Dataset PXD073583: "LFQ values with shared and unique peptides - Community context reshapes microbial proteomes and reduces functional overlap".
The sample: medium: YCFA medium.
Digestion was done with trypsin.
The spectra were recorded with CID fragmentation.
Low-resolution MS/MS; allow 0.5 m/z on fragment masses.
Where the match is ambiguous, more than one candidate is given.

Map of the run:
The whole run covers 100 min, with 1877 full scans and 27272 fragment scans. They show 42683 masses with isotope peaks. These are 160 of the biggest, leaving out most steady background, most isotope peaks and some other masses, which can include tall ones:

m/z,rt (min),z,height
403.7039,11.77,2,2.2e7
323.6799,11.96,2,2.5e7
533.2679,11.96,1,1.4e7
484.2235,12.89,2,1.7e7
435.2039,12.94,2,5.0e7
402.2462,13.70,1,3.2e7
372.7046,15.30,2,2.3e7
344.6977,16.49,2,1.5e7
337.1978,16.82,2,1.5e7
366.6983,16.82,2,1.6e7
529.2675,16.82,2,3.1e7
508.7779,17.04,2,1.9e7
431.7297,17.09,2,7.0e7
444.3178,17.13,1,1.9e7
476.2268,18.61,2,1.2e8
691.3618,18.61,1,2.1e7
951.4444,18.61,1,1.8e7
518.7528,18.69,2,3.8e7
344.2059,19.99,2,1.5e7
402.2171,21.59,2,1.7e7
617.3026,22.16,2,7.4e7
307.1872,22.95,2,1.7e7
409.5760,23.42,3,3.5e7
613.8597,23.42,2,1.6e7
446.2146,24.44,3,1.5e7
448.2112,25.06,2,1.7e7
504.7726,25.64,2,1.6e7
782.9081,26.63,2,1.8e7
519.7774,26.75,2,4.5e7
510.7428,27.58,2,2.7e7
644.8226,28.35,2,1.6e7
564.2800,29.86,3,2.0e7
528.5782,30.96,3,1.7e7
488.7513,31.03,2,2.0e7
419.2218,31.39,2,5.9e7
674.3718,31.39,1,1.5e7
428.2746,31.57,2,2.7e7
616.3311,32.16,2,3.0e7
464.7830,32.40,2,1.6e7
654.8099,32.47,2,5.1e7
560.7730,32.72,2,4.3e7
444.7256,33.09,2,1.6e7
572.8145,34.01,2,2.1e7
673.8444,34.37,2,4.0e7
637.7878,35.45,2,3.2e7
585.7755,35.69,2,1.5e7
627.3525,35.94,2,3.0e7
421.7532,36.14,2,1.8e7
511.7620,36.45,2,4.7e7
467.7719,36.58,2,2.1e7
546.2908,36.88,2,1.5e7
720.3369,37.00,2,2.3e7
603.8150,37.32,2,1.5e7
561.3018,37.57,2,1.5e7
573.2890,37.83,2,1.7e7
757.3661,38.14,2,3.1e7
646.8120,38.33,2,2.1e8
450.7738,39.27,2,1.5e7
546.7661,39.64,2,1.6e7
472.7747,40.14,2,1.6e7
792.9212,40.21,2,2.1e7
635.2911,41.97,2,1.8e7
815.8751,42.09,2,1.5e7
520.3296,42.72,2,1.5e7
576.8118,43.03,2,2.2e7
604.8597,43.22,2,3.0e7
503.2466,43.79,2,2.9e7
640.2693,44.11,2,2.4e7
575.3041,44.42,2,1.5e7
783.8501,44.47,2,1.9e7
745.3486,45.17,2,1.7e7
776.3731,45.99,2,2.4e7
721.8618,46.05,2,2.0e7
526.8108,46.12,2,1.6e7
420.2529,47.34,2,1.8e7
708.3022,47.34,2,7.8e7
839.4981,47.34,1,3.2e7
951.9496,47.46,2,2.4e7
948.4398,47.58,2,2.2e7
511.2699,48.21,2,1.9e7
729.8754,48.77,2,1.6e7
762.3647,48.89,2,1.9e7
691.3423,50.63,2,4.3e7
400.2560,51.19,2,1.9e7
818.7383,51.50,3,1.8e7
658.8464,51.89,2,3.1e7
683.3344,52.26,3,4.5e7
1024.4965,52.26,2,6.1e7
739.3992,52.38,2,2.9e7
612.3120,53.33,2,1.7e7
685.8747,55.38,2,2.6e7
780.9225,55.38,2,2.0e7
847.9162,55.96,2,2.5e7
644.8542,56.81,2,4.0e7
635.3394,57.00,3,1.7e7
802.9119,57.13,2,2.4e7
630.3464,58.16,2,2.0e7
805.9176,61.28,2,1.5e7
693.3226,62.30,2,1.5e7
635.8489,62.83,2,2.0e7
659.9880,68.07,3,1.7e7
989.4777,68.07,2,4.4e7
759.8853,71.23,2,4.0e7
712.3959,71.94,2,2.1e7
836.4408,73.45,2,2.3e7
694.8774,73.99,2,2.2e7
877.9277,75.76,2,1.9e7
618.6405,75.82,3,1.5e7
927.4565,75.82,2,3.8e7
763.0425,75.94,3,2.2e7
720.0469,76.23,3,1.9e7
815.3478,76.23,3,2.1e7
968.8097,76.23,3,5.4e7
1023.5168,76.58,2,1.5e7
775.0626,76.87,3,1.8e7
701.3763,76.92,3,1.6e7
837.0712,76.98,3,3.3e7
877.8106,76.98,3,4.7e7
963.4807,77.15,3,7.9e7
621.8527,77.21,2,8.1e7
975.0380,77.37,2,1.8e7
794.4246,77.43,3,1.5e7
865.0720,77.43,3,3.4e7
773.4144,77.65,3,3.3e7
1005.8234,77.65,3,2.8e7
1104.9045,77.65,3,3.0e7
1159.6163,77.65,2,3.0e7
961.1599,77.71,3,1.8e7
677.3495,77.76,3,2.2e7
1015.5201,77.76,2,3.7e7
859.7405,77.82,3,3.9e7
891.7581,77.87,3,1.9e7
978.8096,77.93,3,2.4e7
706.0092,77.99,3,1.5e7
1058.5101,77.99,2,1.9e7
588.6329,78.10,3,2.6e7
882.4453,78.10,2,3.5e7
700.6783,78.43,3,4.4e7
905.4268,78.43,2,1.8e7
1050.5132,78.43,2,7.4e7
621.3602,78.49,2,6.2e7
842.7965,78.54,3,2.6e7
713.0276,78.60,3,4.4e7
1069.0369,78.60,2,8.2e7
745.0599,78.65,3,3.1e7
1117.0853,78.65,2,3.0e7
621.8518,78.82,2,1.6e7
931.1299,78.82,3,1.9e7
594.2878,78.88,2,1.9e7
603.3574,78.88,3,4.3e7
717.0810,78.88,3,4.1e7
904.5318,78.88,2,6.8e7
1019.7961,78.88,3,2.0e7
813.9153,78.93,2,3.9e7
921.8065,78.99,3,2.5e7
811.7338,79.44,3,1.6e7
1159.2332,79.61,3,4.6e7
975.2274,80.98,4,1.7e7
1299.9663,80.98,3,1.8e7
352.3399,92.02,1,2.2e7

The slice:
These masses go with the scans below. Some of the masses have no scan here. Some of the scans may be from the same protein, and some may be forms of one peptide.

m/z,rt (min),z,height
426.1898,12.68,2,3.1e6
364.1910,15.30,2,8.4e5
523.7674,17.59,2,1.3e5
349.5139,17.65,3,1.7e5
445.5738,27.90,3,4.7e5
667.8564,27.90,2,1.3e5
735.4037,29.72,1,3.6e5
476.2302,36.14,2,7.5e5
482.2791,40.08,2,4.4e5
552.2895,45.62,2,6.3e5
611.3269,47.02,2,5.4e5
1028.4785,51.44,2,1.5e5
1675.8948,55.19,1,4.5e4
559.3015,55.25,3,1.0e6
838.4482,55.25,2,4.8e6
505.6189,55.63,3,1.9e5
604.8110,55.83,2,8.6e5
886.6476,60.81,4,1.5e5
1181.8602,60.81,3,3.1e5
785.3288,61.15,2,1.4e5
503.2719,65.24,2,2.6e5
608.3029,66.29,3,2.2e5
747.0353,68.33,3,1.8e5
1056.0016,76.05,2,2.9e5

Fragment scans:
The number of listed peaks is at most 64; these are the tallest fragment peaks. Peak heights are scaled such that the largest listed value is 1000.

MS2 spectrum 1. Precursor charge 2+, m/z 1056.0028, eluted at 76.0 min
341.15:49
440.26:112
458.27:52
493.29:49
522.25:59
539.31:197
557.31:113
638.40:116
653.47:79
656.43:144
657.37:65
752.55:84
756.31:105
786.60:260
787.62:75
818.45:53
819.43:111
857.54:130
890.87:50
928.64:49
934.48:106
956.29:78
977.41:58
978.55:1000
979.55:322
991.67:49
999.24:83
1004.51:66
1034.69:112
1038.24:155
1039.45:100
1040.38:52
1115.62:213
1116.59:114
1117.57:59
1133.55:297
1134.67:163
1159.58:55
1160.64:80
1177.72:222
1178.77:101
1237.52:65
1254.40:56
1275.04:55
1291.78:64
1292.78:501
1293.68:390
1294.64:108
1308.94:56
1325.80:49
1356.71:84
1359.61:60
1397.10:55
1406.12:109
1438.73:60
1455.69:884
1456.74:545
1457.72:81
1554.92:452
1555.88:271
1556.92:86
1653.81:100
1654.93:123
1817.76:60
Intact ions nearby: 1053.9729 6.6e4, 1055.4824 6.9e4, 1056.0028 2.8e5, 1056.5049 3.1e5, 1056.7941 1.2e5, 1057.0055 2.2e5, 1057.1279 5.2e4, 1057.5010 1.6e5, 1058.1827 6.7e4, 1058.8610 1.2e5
Possible peptides: {"EGGDVVVYDQAPEVMEVFK": "very strong, 99%"}
Protein: tetrahydrofolate synthase (SAMN02745229_01951, A0A1M5Z306, Butyrivibrio fibrisolvens)
Fragment matches: y4+ (522.25); y5+ (653.47); y6+ (752.55); y8+ (978.55); y10+ (1177.72); y11+ (1292.78); y12+ (1455.69); y13+ (1554.92); y14+ (1653.81); y18++ (991.67); b5+ (458.27); b6+ (557.31); b7+ (656.43); b8+ (819.43); b9+ (934.48); b11+ (1133.55); b13+ (1359.61); b17+ (1817.76); y10-H2O+ (1159.58); y10-NH3+ (1160.64); y12-NH3+ (1438.73); y14-H2O++ (818.45); b4-H2O+ (341.15); b5-H2O+ (440.26); b6-H2O+ (539.31); b7-H2O+ (638.40); b11-H2O+ (1115.62); b7+ 13C (657.37); y8+ 13C (979.55); b11-H2O+ 13C (1116.59); b11+ 13C (1134.67); y10+ 13C (1178.77); y11+ 13C (1293.68); y12+ 13C (1456.74); y13+ 13C (1555.88); y14+ 13C (1654.93)

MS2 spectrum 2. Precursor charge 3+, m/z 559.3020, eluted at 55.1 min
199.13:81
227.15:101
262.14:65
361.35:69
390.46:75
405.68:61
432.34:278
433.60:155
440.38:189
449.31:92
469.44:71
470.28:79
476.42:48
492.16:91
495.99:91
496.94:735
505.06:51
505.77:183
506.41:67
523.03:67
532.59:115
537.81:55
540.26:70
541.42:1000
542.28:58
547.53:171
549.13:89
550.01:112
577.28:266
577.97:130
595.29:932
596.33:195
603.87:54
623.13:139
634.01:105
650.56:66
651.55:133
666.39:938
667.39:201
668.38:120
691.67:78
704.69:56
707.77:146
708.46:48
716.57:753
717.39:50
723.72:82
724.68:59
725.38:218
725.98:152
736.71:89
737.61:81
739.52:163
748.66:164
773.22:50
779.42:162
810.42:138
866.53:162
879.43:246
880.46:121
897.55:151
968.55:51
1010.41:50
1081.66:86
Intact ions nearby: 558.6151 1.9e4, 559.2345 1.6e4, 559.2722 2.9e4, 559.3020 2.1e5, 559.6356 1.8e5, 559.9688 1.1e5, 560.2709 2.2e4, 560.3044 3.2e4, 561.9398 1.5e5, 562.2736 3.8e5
Possible peptides: {"IINEPTAASLAYGIDK": "very strong, 99%"}
Protein: Chaperone protein DnaK (dnaK, A0A329U9Z6, Faecalibacterium prausnitzii)
Fragment matches: y2+ (262.14); y4+ (432.34); y5+ (595.29); y6+ (666.39); y7+ (779.42); y7++ (390.46); y8+ (866.53); y8++ (433.60); y9++ (469.44); y10++ (505.06); y12++ (603.87); y14++ (725.38); b2+ (227.15); b4+ (470.28); b7+ (739.52); b8+ (810.42); b8++ (405.68); b9+ (897.55); b9++ (449.31); b10+ (1010.41); b10++ (505.77); b11+ (1081.66); b11++ (541.42); b12++ (623.13); b13++ (651.55); y5-H2O+ (577.28); y10-H2O++ (495.99); y14-H2O++ (716.57); b9-H2O++ (440.38); b10-H2O++ (496.94); b11-H2O++ (532.59); a2+ (199.13); y5+ 13C (596.33); y6+ 13C (667.39)

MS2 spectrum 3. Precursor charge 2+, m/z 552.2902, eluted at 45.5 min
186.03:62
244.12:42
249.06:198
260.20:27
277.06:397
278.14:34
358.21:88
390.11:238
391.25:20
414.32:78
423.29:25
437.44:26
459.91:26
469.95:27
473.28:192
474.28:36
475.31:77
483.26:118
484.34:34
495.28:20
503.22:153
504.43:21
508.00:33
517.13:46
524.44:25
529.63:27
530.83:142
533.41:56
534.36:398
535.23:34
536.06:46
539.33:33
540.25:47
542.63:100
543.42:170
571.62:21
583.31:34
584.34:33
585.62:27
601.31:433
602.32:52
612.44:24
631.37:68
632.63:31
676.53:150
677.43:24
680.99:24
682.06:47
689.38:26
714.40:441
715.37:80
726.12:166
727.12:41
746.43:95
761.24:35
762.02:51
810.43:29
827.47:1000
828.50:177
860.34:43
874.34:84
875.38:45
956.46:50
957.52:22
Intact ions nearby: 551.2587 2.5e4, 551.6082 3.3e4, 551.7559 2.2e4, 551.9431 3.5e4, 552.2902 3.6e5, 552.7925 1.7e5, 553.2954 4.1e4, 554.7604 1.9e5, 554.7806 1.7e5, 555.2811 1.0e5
Possible peptides: {"FELLQDNPK": "very strong, 99%"}
Protein: tetrahydrofolate synthase (SAMN02745229_01951, A0A1M5Z306, Butyrivibrio fibrisolvens)
Fragment matches: y2+ (244.12); y3+ (358.21); y4+ (473.28); y5+ (601.31); y6+ (714.40); y7+ (827.47); y8+ (956.46); b2+ (277.06); b3+ (390.11); b4+ (503.22); b5+ (631.37); b6+ (746.43); b7+ (860.34); b8+ (957.52); y5-H2O+ (583.31); y7-NH3+ (810.43); a2+ (249.06); a4+ (475.31); precursor-H2O++ (543.42); b3+ 13C (391.25); y4+ 13C (474.28); y5+ 13C (602.32); y6+ 13C (715.37); y7+ 13C (828.50)

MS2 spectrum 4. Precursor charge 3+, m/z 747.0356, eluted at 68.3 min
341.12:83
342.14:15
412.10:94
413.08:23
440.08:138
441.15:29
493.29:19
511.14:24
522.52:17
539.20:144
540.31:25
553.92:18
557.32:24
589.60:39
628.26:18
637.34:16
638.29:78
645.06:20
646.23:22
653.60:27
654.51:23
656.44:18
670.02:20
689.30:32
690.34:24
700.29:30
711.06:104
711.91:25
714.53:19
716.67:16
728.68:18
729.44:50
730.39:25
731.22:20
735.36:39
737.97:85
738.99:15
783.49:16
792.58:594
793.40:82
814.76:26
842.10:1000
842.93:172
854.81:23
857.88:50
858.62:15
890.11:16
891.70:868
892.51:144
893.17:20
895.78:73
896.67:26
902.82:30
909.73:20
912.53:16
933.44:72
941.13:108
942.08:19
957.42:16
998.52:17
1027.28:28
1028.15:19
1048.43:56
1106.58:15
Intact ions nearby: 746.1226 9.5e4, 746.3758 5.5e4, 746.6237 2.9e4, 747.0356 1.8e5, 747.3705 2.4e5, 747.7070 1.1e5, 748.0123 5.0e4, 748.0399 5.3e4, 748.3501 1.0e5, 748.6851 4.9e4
Possible peptides: {"EGGDVVVYDQAPEVMEVFKK": "very strong, 99%"}
Protein: tetrahydrofolate synthase (SAMN02745229_01951, A0A1M5Z306, Butyrivibrio fibrisolvens)
Fragment matches: y10++ (589.60); y11++ (653.60); y12++ (711.06); y13++ (792.58); y14++ (842.10); y15++ (891.70); y16++ (941.13); y18++ (1027.28); b6+ (557.32); b4-H2O+ (341.12); b5-H2O+ (440.08); b6-H2O+ (539.20); b7-H2O+ (638.29); b5-H2O+ 13C (441.15); b6-H2O+ 13C (540.31)

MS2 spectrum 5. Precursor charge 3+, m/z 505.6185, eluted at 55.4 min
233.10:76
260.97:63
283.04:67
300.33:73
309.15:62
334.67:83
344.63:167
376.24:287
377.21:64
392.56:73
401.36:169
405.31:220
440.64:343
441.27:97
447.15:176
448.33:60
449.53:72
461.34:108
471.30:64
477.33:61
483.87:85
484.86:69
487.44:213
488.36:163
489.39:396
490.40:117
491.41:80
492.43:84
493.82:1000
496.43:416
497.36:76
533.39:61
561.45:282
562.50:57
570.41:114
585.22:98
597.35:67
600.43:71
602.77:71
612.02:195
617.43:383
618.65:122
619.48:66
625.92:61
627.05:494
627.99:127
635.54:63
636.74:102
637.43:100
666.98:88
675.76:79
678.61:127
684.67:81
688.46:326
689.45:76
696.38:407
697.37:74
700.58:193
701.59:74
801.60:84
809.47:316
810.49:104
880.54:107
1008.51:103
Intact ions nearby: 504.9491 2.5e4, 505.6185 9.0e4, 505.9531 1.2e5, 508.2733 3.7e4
Possible peptides: {"EIDKEVLAQLTQK": "very strong, 99%"}
Protein: tetrahydrofolate synthase (SAMN02745229_01951, A0A1M5Z306, Butyrivibrio fibrisolvens)
Fragment matches: y3+ (376.24); y4+ (489.39); y5+ (617.43); y6+ (688.46); y6++ (344.63); y7+ (801.60); y7++ (401.36); y11++ (636.74); y4-H2O+ (471.30); y5-NH3+ (600.43); b5-H2O+ (597.35); b6-H2O+ (696.38); b7-H2O+ (809.47); b7-H2O++ (405.31); b8-H2O+ (880.54); b10-H2O++ (561.45); b11-H2O++ (612.02); b10++ or y10-H2O++ (570.41); y3+ 13C (377.21); y4+ 13C (490.40); y6+ 13C (689.45); b6-H2O+ 13C (697.37); b7-H2O+ 13C (810.49)

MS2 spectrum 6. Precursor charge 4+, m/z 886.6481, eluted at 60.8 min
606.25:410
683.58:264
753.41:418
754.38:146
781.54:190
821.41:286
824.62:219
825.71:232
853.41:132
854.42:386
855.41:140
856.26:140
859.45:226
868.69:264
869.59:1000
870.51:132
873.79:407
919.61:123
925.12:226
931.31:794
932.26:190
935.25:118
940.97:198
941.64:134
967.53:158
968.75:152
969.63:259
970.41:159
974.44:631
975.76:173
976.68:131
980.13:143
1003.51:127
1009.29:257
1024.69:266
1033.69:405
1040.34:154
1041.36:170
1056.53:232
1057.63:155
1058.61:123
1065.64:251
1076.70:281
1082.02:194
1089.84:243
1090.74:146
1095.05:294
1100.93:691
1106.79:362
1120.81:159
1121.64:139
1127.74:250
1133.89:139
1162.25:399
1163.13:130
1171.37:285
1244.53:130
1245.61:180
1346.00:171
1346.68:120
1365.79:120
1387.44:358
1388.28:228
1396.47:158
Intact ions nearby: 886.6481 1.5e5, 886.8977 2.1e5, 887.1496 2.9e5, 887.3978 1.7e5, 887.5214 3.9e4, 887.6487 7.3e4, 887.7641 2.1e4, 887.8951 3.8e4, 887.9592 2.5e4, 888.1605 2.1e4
Possible peptides: {"ILYNDSPYVGNEIDSDNKSDTFSDTFSNSGNK": "strong, 90%"}
Protein: tetrahydrofolate synthase (SAMN02745229_01951, A0A1M5Z306, Butyrivibrio fibrisolvens)
Fragment matches: y6+ (606.25); y7+ (753.41); y8+ (854.42); y9+ (969.63); y10+ (1056.53); y19++ (1033.69); y30+++ (1106.79); b9+ (1065.64); b20++ (1120.81); b21++ (1171.37); b22++ (1244.53); b21-H2O++ (1162.25); y7+ 13C (754.38); y8+ 13C (855.41); y10+ 13C (1057.63)

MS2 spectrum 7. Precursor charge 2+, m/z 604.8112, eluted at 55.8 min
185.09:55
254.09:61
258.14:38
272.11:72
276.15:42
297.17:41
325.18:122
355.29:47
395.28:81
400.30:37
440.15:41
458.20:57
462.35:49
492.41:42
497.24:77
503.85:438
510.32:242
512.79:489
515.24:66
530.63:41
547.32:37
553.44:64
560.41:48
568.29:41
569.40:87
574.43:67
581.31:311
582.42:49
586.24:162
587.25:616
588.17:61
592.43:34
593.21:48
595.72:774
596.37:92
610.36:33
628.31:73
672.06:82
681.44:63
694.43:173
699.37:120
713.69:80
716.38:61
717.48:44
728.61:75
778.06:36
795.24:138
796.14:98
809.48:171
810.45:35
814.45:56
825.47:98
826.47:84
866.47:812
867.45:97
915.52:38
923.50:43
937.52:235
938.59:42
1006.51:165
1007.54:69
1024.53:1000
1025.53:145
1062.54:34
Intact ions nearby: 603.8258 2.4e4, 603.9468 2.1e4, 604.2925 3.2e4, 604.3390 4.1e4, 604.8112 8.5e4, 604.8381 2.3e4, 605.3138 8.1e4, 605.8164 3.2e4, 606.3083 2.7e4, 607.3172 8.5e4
Possible peptides: {"ALSAGDLADTFK": "very strong, 99%"}
Protein: tetrahydrofolate synthase (SAMN02745229_01951, A0A1M5Z306, Butyrivibrio fibrisolvens)
Fragment matches: y3+ (395.28); y4+ (510.32); y5+ (581.31); y6+ (694.43); y7+ (809.48); y8+ (866.47); y9+ (937.52); y10+ (1024.53); y10++ (512.79); y11++ (569.40); b2+ (185.09); b3+ (272.11); b5+ (400.30); b6+ (515.24); b7+ (628.31); b8+ (699.37); b9+ (814.45); b10+ (915.52); b11+ (1062.54); y2-H2O+ (276.15); y10-H2O+ (1006.51); y10-H2O++ (503.85); b4-H2O+ (325.18); b6-H2O+ (497.24); b7-H2O+ (610.36); b8-H2O+ (681.44); precursor-H2O++ (595.72); y5+ 13C (582.42); y7+ 13C (810.45); y8+ 13C (867.45); y9+ 13C (938.59); y10+ 13C (1025.53)

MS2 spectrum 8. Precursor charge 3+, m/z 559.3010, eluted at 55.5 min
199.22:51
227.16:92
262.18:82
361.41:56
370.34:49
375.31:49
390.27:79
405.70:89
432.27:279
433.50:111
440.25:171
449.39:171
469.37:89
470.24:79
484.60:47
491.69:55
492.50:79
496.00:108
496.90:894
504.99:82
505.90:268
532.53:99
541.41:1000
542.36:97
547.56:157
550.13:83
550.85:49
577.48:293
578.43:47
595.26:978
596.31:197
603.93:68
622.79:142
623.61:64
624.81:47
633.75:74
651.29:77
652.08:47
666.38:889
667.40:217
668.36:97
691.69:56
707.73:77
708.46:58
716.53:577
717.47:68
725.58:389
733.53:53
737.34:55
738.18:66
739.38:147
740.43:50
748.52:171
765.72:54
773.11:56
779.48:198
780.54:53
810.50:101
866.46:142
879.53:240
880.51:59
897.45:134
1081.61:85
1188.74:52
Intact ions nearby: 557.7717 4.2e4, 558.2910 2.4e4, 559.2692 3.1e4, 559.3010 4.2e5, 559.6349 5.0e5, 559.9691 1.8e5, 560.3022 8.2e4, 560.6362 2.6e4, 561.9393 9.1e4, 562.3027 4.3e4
The same precursor as scan 2 and at about the same time. The peaks in common include scan 2's y6+, y7+, y7++, y8+, y9++, y10++, y12++ and y14++.
Possible peptides: {"IINEPTAASLAYGIDK": "very strong, 99%"}
Protein: Chaperone protein DnaK (dnaK, A0A329U9Z6, Faecalibacterium prausnitzii)
Fragment matches: y2+ (262.18); y3+ (375.31); y4+ (432.27); y5+ (595.26); y6+ (666.38); y7+ (779.48); y7++ (390.27); y8+ (866.46); y9++ (469.37); y10++ (504.99); y12++ (603.93); y14++ (725.58); b2+ (227.16); b7+ (739.38); b8+ (810.50); b8++ (405.70); b9+ (897.45); b9++ (449.39); b10++ (505.90); b11+ (1081.61); b11++ (541.41); b12++ (622.79); y10-H2O++ (496.00); y14-H2O++ (716.53); b9-H2O++ (440.25); b10-H2O++ (496.90); b11-H2O++ (532.53); a2+ (199.22); y5+ 13C (596.31); y6+ 13C (667.40); b7+ 13C (740.43); y7+ 13C (780.54)

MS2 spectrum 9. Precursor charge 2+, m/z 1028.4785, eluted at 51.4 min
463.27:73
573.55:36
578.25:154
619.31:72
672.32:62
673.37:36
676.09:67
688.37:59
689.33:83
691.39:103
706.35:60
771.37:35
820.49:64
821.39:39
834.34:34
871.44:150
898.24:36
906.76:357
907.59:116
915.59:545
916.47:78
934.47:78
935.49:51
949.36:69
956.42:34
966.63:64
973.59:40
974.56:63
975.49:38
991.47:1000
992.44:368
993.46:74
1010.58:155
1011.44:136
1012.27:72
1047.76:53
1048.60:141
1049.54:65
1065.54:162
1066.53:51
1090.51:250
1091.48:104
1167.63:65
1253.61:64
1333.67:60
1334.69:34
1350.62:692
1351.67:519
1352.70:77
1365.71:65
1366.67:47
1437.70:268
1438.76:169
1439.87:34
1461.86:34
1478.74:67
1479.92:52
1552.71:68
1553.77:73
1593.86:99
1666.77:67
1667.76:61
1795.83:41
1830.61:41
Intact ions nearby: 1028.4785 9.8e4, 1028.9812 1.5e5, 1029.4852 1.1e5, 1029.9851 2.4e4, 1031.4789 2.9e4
Possible peptides: {"ILYNDSPYVGNEIDSDNK": "very strong, 99%"}
Protein: tetrahydrofolate synthase (SAMN02745229_01951, A0A1M5Z306, Butyrivibrio fibrisolvens)
Fragment matches: y4+ (463.27); y5+ (578.25); y6+ (691.39); y7+ (820.49); y8+ (934.47); y9+ (991.47); y10+ (1090.51); y11+ (1253.61); y12+ (1350.62); y12++ (676.09); y13+ (1437.70); y14+ (1552.71); y15+ (1666.77); y16++ (915.59); b5+ (619.31); b6+ (706.35); b8+ (966.63); b9+ (1065.54); b12+ (1365.71); b13+ (1478.74); b14+ (1593.86); b16+ (1795.83); y9-H2O+ (973.59); y12-NH3+ (1333.67); b6-H2O+ (688.37); b6-NH3+ (689.33); b8-NH3+ (949.36); b9-NH3+ (1048.60); b13-NH3+ (1461.86); y7+ 13C (821.39); y8+ 13C (935.49); y9+ 13C (992.44); b9-NH3+ 13C (1049.54); b9+ 13C (1066.53); y10+ 13C (1091.48); y12-NH3+ 13C (1334.69); y12+ 13C (1351.67); b12+ 13C (1366.67); y13+ 13C (1438.76); b13+ 13C (1479.92); y14+ 13C (1553.77); y15+ 13C (1667.76)

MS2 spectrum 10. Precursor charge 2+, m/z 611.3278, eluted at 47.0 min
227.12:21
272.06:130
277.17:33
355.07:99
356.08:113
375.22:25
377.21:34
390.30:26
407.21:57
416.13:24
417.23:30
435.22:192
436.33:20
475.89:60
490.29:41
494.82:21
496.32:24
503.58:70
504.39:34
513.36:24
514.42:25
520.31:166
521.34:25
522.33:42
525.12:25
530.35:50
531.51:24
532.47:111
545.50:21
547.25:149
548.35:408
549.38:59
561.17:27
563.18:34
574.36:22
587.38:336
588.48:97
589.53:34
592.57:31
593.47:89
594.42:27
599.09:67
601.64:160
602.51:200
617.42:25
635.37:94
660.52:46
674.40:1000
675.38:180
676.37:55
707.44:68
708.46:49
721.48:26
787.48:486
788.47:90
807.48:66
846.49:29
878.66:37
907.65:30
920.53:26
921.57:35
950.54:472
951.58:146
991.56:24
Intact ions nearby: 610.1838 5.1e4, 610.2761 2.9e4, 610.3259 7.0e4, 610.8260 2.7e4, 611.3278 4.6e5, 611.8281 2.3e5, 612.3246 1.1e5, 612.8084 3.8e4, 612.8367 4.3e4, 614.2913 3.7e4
Possible peptides: {"TGIYISPSLDR": "very strong, 99%"}
Protein: tetrahydrofolate synthase (SAMN02745229_01951, A0A1M5Z306, Butyrivibrio fibrisolvens)
Fragment matches: y4+ (490.29); y5+ (587.38); y6+ (674.40); y7+ (787.48); y8+ (950.54); y9++ (532.47); b3+ (272.06); b4+ (435.22); b5+ (548.35); b6+ (635.37); b4-H2O+ (417.23); b5-H2O+ (530.35); b6-H2O+ (617.42); a4+ (407.21); a5+ (520.31); precursor-H2O++ (602.51); b4+ 13C (436.33); b5+ 13C (549.38); y5+ 13C (588.48); y6+ 13C (675.38); y7+ 13C (788.47); y8+ 13C (951.58)

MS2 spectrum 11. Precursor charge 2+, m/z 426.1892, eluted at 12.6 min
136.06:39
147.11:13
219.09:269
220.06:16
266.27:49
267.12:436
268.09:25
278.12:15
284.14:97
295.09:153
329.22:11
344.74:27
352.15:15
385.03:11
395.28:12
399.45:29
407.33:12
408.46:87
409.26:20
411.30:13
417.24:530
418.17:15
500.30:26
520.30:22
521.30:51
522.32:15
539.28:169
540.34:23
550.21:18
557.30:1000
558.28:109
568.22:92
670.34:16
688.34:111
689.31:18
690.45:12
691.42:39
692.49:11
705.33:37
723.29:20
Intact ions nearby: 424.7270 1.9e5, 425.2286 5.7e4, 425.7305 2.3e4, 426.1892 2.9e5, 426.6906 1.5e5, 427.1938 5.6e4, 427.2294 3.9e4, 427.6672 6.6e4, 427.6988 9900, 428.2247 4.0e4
Possible peptides: {"YMGTDHK": "strong, 95%"}
Protein: Chaperone protein DnaK (dnaK, A0A329U9Z6, Faecalibacterium prausnitzii)
Fragment matches: y1+ (147.11); y2+ (284.14); y4+ (500.30); y5+ (557.30); y6+ (688.34); y6++ (344.74); b2+ (295.09); b5+ (568.22); b6+ (705.33); y2-H2O+ (266.27); y5-H2O+ (539.28); a2+ (267.12); precursor-H2O++ (417.24); y5+ 13C (558.28); y6+ 13C (689.31)

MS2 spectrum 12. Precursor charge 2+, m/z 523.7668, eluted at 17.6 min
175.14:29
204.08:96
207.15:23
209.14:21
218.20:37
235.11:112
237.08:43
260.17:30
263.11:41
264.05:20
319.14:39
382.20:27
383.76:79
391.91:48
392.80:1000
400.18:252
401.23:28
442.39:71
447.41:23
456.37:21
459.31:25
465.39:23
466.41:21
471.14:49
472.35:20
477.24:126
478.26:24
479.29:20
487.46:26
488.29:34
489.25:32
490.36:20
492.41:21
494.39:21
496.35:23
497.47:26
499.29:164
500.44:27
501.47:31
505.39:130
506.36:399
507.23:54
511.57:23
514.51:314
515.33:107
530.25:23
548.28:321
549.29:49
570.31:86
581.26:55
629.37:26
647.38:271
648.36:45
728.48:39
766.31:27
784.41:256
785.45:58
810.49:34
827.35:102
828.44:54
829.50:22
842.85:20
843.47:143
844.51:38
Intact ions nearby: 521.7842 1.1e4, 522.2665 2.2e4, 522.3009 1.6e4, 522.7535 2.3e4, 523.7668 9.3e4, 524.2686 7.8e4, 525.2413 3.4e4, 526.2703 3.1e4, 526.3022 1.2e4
Possible peptides: {"YVHVAGTN[+0.9840]GK": "very strong, 99%"}
Protein: tetrahydrofolate synthase (SAMN02745229_01951, A0A1M5Z306, Butyrivibrio fibrisolvens)
Fragment matches: y2+ (204.08); y3+ (319.14); y5+ (477.24); y6+ (548.28); y7+ (647.38); y8+ (784.41); y8++ (392.80); b2+ (263.11); b3+ (400.18); b4+ (499.29); b5+ (570.31); b7+ (728.48); b8+ (843.47); y5-H2O+ (459.31); y6-H2O+ (530.25); y7-H2O+ (629.37); y8-H2O+ (766.31); b3-H2O+ (382.20); a2+ (235.11); precursor-H2O++ (514.51); b3+ 13C (401.23); y5+ 13C (478.26); b4+ 13C (500.44); y6+ 13C (549.29); y7+ 13C (648.36); y8+ 13C (785.45); b8+ 13C (844.51)

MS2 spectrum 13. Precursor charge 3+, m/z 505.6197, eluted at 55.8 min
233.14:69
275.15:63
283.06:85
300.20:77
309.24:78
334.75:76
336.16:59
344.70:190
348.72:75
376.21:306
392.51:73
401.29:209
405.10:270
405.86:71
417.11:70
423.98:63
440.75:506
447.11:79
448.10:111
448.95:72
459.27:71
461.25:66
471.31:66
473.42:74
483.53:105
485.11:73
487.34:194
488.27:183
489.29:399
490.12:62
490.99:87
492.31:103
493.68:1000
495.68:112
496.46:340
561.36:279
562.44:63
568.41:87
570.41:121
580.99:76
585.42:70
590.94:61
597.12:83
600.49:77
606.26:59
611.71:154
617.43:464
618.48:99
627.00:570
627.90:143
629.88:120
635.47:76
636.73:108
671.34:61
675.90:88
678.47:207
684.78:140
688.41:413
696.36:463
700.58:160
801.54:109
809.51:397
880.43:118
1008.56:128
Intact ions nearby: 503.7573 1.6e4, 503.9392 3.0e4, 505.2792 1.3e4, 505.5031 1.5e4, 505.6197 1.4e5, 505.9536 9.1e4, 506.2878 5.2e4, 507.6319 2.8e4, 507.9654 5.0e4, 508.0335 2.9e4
Same precursor as scan 5 and at about the same time. Shared peaks include that scan's y3+, y4+, y5+, y6+, y6++, y7+, y7++ and y11++.
Possible peptides: {"EIDKEVLAQLTQK": "very strong, 99%"}
Protein: tetrahydrofolate synthase (SAMN02745229_01951, A0A1M5Z306, Butyrivibrio fibrisolvens)
Fragment matches: y2+ (275.15); y3+ (376.21); y4+ (489.29); y5+ (617.43); y5++ (309.24); y6+ (688.41); y6++ (344.70); y7+ (801.54); y7++ (401.29); y11++ (636.73); y4-H2O+ (471.31); y6-NH3+ (671.34); b8-H2O+ (880.43); b8-H2O++ (440.75); b9-H2O+ (1008.56); b10-H2O++ (561.36); b12-H2O++ (675.90); b10++ or y10-H2O++ (570.41); y4+ 13C (490.12); y5+ 13C (618.48)

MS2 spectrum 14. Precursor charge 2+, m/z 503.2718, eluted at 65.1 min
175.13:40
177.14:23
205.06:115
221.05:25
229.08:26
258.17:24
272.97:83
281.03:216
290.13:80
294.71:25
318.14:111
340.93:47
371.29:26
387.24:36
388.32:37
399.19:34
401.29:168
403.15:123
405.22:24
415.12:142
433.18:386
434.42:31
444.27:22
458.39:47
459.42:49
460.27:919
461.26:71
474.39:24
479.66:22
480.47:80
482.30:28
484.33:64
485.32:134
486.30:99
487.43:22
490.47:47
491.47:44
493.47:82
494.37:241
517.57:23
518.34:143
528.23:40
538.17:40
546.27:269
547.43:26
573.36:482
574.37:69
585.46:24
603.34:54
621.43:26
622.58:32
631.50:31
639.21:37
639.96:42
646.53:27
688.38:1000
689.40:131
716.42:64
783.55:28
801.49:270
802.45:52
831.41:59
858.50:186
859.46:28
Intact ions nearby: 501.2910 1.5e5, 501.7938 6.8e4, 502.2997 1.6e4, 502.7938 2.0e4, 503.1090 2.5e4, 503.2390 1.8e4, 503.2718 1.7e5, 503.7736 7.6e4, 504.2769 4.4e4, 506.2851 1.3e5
Possible peptides: {"FGIDLGLDR": "very strong, 99%"}
Protein: tetrahydrofolate synthase (SAMN02745229_01951, A0A1M5Z306, Butyrivibrio fibrisolvens)
Fragment matches: y1+ (175.13); y3+ (403.15); y4+ (460.27); y5+ (573.36); y6+ (688.38); y7+ (801.49); y7++ (401.29); y8+ (858.50); b2+ (205.06); b3+ (318.14); b4+ (433.18); b5+ (546.27); b6+ (603.34); b7+ (716.42); b8+ (831.41); b4-H2O+ (415.12); b5-H2O+ (528.23); a2+ (177.14); a4+ (405.22); precursor-H2O++ (494.37); y4+ 13C (461.26); b5+ 13C (547.43); y5+ 13C (574.37); y6+ 13C (689.40); y7+ 13C (802.45); y8+ 13C (859.46)

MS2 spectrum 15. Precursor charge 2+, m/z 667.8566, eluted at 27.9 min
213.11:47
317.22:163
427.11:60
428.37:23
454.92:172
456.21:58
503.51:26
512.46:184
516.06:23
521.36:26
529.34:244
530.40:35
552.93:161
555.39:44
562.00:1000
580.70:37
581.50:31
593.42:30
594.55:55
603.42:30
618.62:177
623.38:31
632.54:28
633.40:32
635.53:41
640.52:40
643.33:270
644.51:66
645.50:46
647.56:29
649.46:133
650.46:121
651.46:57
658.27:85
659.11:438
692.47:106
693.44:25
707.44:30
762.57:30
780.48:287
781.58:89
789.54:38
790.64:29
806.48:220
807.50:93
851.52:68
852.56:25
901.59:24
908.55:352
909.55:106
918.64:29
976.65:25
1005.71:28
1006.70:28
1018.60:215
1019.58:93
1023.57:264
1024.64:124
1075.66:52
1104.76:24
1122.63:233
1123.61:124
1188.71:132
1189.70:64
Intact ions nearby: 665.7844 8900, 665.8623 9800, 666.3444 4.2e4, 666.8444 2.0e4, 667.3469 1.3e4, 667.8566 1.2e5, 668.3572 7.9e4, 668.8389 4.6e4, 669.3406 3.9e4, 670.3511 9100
Possible peptides: {"VIVDGAHNPDGIK": "very strong, 99%"}
Protein: tetrahydrofolate synthase (SAMN02745229_01951, A0A1M5Z306, Butyrivibrio fibrisolvens)
Fragment matches: y3+ (317.22); y5+ (529.34); y6+ (643.33); y7+ (780.48); y8+ (851.52); y9+ (908.55); y9++ (454.92); y10+ (1023.57); y10++ (512.46); y11+ (1122.63); y11++ (562.00); y12++ (618.62); b2+ (213.11); b6+ (555.39); b7+ (692.47); b8+ (806.48); b10+ (1018.60); b11+ (1075.66); b12+ (1188.71); y11-H2O++ (552.93); b8-NH3+ (789.54); precursor-H2O++ (659.11); y5+ 13C (530.40); y6+ 13C (644.51); b7+ 13C (693.44); y7+ 13C (781.58); b8+ 13C (807.50); y8+ 13C (852.56); y9+ 13C (909.55); b10+ 13C (1019.58); y10+ 13C (1024.64); y11+ 13C (1123.61); b12+ 13C (1189.70)

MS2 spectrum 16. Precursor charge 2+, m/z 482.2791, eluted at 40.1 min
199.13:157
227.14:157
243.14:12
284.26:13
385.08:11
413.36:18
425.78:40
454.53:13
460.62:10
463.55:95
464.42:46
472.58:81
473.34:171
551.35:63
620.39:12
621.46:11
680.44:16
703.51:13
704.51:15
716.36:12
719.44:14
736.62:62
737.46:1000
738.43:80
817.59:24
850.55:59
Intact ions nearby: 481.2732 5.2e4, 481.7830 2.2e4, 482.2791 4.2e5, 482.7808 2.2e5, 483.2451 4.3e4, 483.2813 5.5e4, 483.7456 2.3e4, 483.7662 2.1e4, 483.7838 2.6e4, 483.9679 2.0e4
Possible peptides: {"LLGEYQIK": "very strong, 99%"}
Protein: tetrahydrofolate synthase (SAMN02745229_01951, A0A1M5Z306, Butyrivibrio fibrisolvens)
Fragment matches: y4+ (551.35); y6+ (737.46); y7+ (850.55); y7++ (425.78); b2+ (227.14); b3+ (284.26); b7+ (817.59); a2+ (199.13); precursor-H2O++ (473.34); y6+ 13C (738.43)

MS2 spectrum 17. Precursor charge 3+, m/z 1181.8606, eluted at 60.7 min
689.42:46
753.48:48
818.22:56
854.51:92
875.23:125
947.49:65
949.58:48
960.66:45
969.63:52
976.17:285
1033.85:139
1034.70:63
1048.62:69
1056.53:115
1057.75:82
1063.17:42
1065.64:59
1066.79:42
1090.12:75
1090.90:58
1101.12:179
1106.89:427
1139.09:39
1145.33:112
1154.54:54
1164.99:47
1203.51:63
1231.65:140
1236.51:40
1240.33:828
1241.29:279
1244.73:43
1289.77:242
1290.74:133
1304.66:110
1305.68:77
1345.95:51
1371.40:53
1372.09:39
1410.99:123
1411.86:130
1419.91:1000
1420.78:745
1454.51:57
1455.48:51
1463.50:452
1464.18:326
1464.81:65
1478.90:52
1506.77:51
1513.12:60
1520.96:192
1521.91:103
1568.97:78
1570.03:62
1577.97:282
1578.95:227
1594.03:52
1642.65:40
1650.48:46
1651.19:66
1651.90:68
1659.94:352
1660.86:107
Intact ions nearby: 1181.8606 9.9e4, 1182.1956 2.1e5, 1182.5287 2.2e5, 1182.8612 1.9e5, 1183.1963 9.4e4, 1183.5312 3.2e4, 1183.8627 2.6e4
Same neutral mass as scan 6, at another charge and at about the same time. Recurring here: that scan's b9+, b22++, y7+, y8+, y9+, y10+, y19++ and y30+++.
Possible peptides: {"ILYNDSPYVGNEIDSDNKSDTFSDTFSNSGNK": "very strong, 99%"}
Protein: tetrahydrofolate synthase (SAMN02745229_01951, A0A1M5Z306, Butyrivibrio fibrisolvens)
Fragment matches: y7+ (753.48); y8+ (854.51); y9+ (969.63); y10+ (1056.53); y11+ (1203.51); y12+ (1304.66); y14+ (1506.77); y16++ (875.23); y19++ (1033.85); y20++ (1090.12); y21++ (1154.54); y23++ (1240.33); y24++ (1289.77); y25++ (1371.40); y27++ (1463.50); y28++ (1520.96); y29++ (1577.97); y30+++ (1106.89); b9+ (1065.64); b11+ (1236.51); b13+ (1478.90); b19++ (1063.17); b22++ (1244.73); b24++ (1345.95); b8-NH3+ (949.58); b9-NH3+ (1048.62); y18++ or y27+++ (976.17); y26++ or y13+ (1419.91); b9+ 13C (1066.79); y12+ 13C (1305.68)

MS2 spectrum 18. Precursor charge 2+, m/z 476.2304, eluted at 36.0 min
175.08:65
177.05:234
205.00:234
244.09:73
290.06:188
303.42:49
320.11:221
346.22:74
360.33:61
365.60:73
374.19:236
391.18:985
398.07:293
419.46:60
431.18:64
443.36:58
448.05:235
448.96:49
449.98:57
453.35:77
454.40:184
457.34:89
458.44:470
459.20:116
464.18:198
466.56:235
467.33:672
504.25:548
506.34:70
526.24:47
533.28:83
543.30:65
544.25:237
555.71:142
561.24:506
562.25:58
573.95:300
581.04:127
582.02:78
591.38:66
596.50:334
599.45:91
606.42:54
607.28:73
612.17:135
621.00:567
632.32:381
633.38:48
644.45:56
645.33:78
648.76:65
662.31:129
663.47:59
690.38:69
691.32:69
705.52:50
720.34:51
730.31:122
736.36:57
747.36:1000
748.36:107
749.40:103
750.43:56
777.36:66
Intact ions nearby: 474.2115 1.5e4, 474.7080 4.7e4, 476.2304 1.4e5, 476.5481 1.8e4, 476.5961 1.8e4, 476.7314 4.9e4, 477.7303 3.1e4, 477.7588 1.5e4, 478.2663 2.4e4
Possible peptides: {"GFDQITDR": "very strong, 99%"}
Protein: tetrahydrofolate synthase (SAMN02745229_01951, A0A1M5Z306, Butyrivibrio fibrisolvens)
Fragment matches: y1+ (175.08); y2+ (290.06); y3+ (391.18); y4+ (504.25); y5+ (632.32); y6+ (747.36); b2+ (205.00); b3+ (320.11); b5+ (561.24); b6+ (662.31); b7+ (777.36); y6-NH3+ (730.31); b4-NH3+ (431.18); b5-H2O+ (543.30); b5-NH3+ (544.25); b6-NH3+ (645.33); a2+ (177.05); a5+ (533.28); y3-NH3+ or y6++ (374.19); b4+ or y7++ (448.05); precursor-H2O++ (467.33); b5+ 13C (562.25); y5+ 13C (633.38); b6+ 13C (663.47); y6+ 13C (748.36)

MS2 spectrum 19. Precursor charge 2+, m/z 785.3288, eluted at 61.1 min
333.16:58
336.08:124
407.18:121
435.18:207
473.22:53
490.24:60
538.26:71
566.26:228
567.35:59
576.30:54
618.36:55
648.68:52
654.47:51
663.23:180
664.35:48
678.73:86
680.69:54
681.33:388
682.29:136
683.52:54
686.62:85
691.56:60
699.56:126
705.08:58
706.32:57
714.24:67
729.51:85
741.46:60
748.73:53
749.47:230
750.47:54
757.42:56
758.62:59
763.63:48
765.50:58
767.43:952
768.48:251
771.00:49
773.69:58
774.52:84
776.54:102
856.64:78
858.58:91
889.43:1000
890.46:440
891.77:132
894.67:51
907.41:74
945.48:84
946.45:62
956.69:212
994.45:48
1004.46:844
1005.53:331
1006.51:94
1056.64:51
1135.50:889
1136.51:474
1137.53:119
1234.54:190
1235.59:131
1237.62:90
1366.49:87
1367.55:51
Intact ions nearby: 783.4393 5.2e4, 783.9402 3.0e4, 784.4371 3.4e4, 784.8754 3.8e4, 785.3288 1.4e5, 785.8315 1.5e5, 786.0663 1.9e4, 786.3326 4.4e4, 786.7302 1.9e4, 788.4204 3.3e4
Possible peptides: no peptide assigned

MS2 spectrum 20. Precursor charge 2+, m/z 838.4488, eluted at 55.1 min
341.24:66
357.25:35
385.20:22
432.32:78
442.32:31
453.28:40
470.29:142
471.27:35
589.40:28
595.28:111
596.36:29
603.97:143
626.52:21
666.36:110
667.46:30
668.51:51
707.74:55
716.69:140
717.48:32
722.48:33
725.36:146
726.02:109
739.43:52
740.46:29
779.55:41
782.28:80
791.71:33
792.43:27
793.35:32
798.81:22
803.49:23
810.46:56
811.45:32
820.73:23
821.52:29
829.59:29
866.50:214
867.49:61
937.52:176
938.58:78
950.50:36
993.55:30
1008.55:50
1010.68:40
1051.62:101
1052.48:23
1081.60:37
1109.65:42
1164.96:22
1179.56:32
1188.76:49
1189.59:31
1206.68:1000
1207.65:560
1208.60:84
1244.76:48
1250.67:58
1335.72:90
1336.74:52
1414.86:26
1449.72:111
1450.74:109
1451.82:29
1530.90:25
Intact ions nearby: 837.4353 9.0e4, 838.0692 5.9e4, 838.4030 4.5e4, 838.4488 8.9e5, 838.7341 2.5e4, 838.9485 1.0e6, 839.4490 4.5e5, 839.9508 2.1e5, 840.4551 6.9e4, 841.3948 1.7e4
The same neutral mass as scan 2, at another charge and at about the same time. Shared peaks include that scan's b11+, y4+, y5+, y6+, y7+, y8+, y12++ and y14++.
Possible peptides: {"IINEPTAASLAYGIDK": "very strong, 99%"}
Protein: Chaperone protein DnaK (dnaK, A0A329U9Z6, Faecalibacterium prausnitzii)
Fragment matches: y4+ (432.32); y5+ (595.28); y6+ (666.36); y7+ (779.55); y8+ (866.50); y9+ (937.52); y10+ (1008.55); y11+ (1109.65); y12+ (1206.68); y12++ (603.97); y13+ (1335.72); y14+ (1449.72); y14++ (725.36); y15++ (782.28); b3+ (341.24); b4+ (470.29); b7+ (739.43); b8+ (810.46); b10+ (1010.68); b11+ (1081.60); b12+ (1244.76); b14+ (1414.86); y3-H2O+ (357.25); b4-NH3+ (453.28); b7-NH3+ (722.48); b8-H2O+ (792.43); b8-NH3+ (793.35); b10-NH3+ (993.55); a4+ (442.32); precursor-H2O++ (829.59); b4+ 13C (471.27); y5+ 13C (596.36); y6+ 13C (667.46); b7+ 13C (740.46); b8+ 13C (811.45); y8+ 13C (867.49); y9+ 13C (938.58); y12+ 13C (1207.65); y13+ 13C (1336.74); y14+ 13C (1450.74)

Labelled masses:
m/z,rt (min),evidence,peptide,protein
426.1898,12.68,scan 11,YMGTDHK,dnaK
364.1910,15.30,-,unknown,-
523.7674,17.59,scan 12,YVHVAGTN[+0.9840]GK,tetrahydrofolate synthase (A0A1M5Z306)
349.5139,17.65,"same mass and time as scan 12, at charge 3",YVHVAGTN[+0.9840]GK,tetrahydrofolate synthase (A0A1M5Z306)
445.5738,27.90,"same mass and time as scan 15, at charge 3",VIVDGAHNPDGIK,tetrahydrofolate synthase (A0A1M5Z306)
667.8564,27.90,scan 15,VIVDGAHNPDGIK,tetrahydrofolate synthase (A0A1M5Z306)
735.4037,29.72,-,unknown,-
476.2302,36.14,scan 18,GFDQITDR,tetrahydrofolate synthase (A0A1M5Z306)
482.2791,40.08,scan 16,LLGEYQIK,tetrahydrofolate synthase (A0A1M5Z306)
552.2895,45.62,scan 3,FELLQDNPK,tetrahydrofolate synthase (A0A1M5Z306)
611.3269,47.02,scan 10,TGIYISPSLDR,tetrahydrofolate synthase (A0A1M5Z306)
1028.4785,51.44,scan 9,ILYNDSPYVGNEIDSDNK,tetrahydrofolate synthase (A0A1M5Z306)
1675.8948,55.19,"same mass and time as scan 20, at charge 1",IINEPTAASLAYGIDK,dnaK
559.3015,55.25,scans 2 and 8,IINEPTAASLAYGIDK,dnaK
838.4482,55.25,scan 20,IINEPTAASLAYGIDK,dnaK
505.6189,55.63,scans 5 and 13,EIDKEVLAQLTQK,tetrahydrofolate synthase (A0A1M5Z306)
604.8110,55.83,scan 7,ALSAGDLADTFK,tetrahydrofolate synthase (A0A1M5Z306)
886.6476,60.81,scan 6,ILYNDSPYVGNEIDSDNKSDTFSDTFSNSGNK,tetrahydrofolate synthase (A0A1M5Z306)
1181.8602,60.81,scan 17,ILYNDSPYVGNEIDSDNKSDTFSDTFSNSGNK,tetrahydrofolate synthase (A0A1M5Z306)
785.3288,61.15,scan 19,unknown,-
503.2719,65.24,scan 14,FGIDLGLDR,tetrahydrofolate synthase (A0A1M5Z306)
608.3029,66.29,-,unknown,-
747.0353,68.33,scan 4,EGGDVVVYDQAPEVMEVFKK,tetrahydrofolate synthase (A0A1M5Z306)
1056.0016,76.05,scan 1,EGGDVVVYDQAPEVMEVFK,tetrahydrofolate synthase (A0A1M5Z306)

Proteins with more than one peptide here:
- Scans 1, 3, 4, 5, 6, 7, 9, 10, 12, 13, 14, 15, 16, 17 and 18: 13 peptides of tetrahydrofolate synthase (SAMN02745229_01951, A0A1M5Z306, Butyrivibrio fibrisolvens). These scans cover residues 19-27, 44-53, 71-81, 92-104, 194-213, 257-288, 297-304, 320-327, 342-363 and 414-425 of its 474 residues.
- Scans 2, 8, 11 and 20: 2 peptides of Chaperone protein DnaK (dnaK, A0A329U9Z6, Faecalibacterium prausnitzii). These scans cover residues 72-78 and 144-159 of its 610 residues.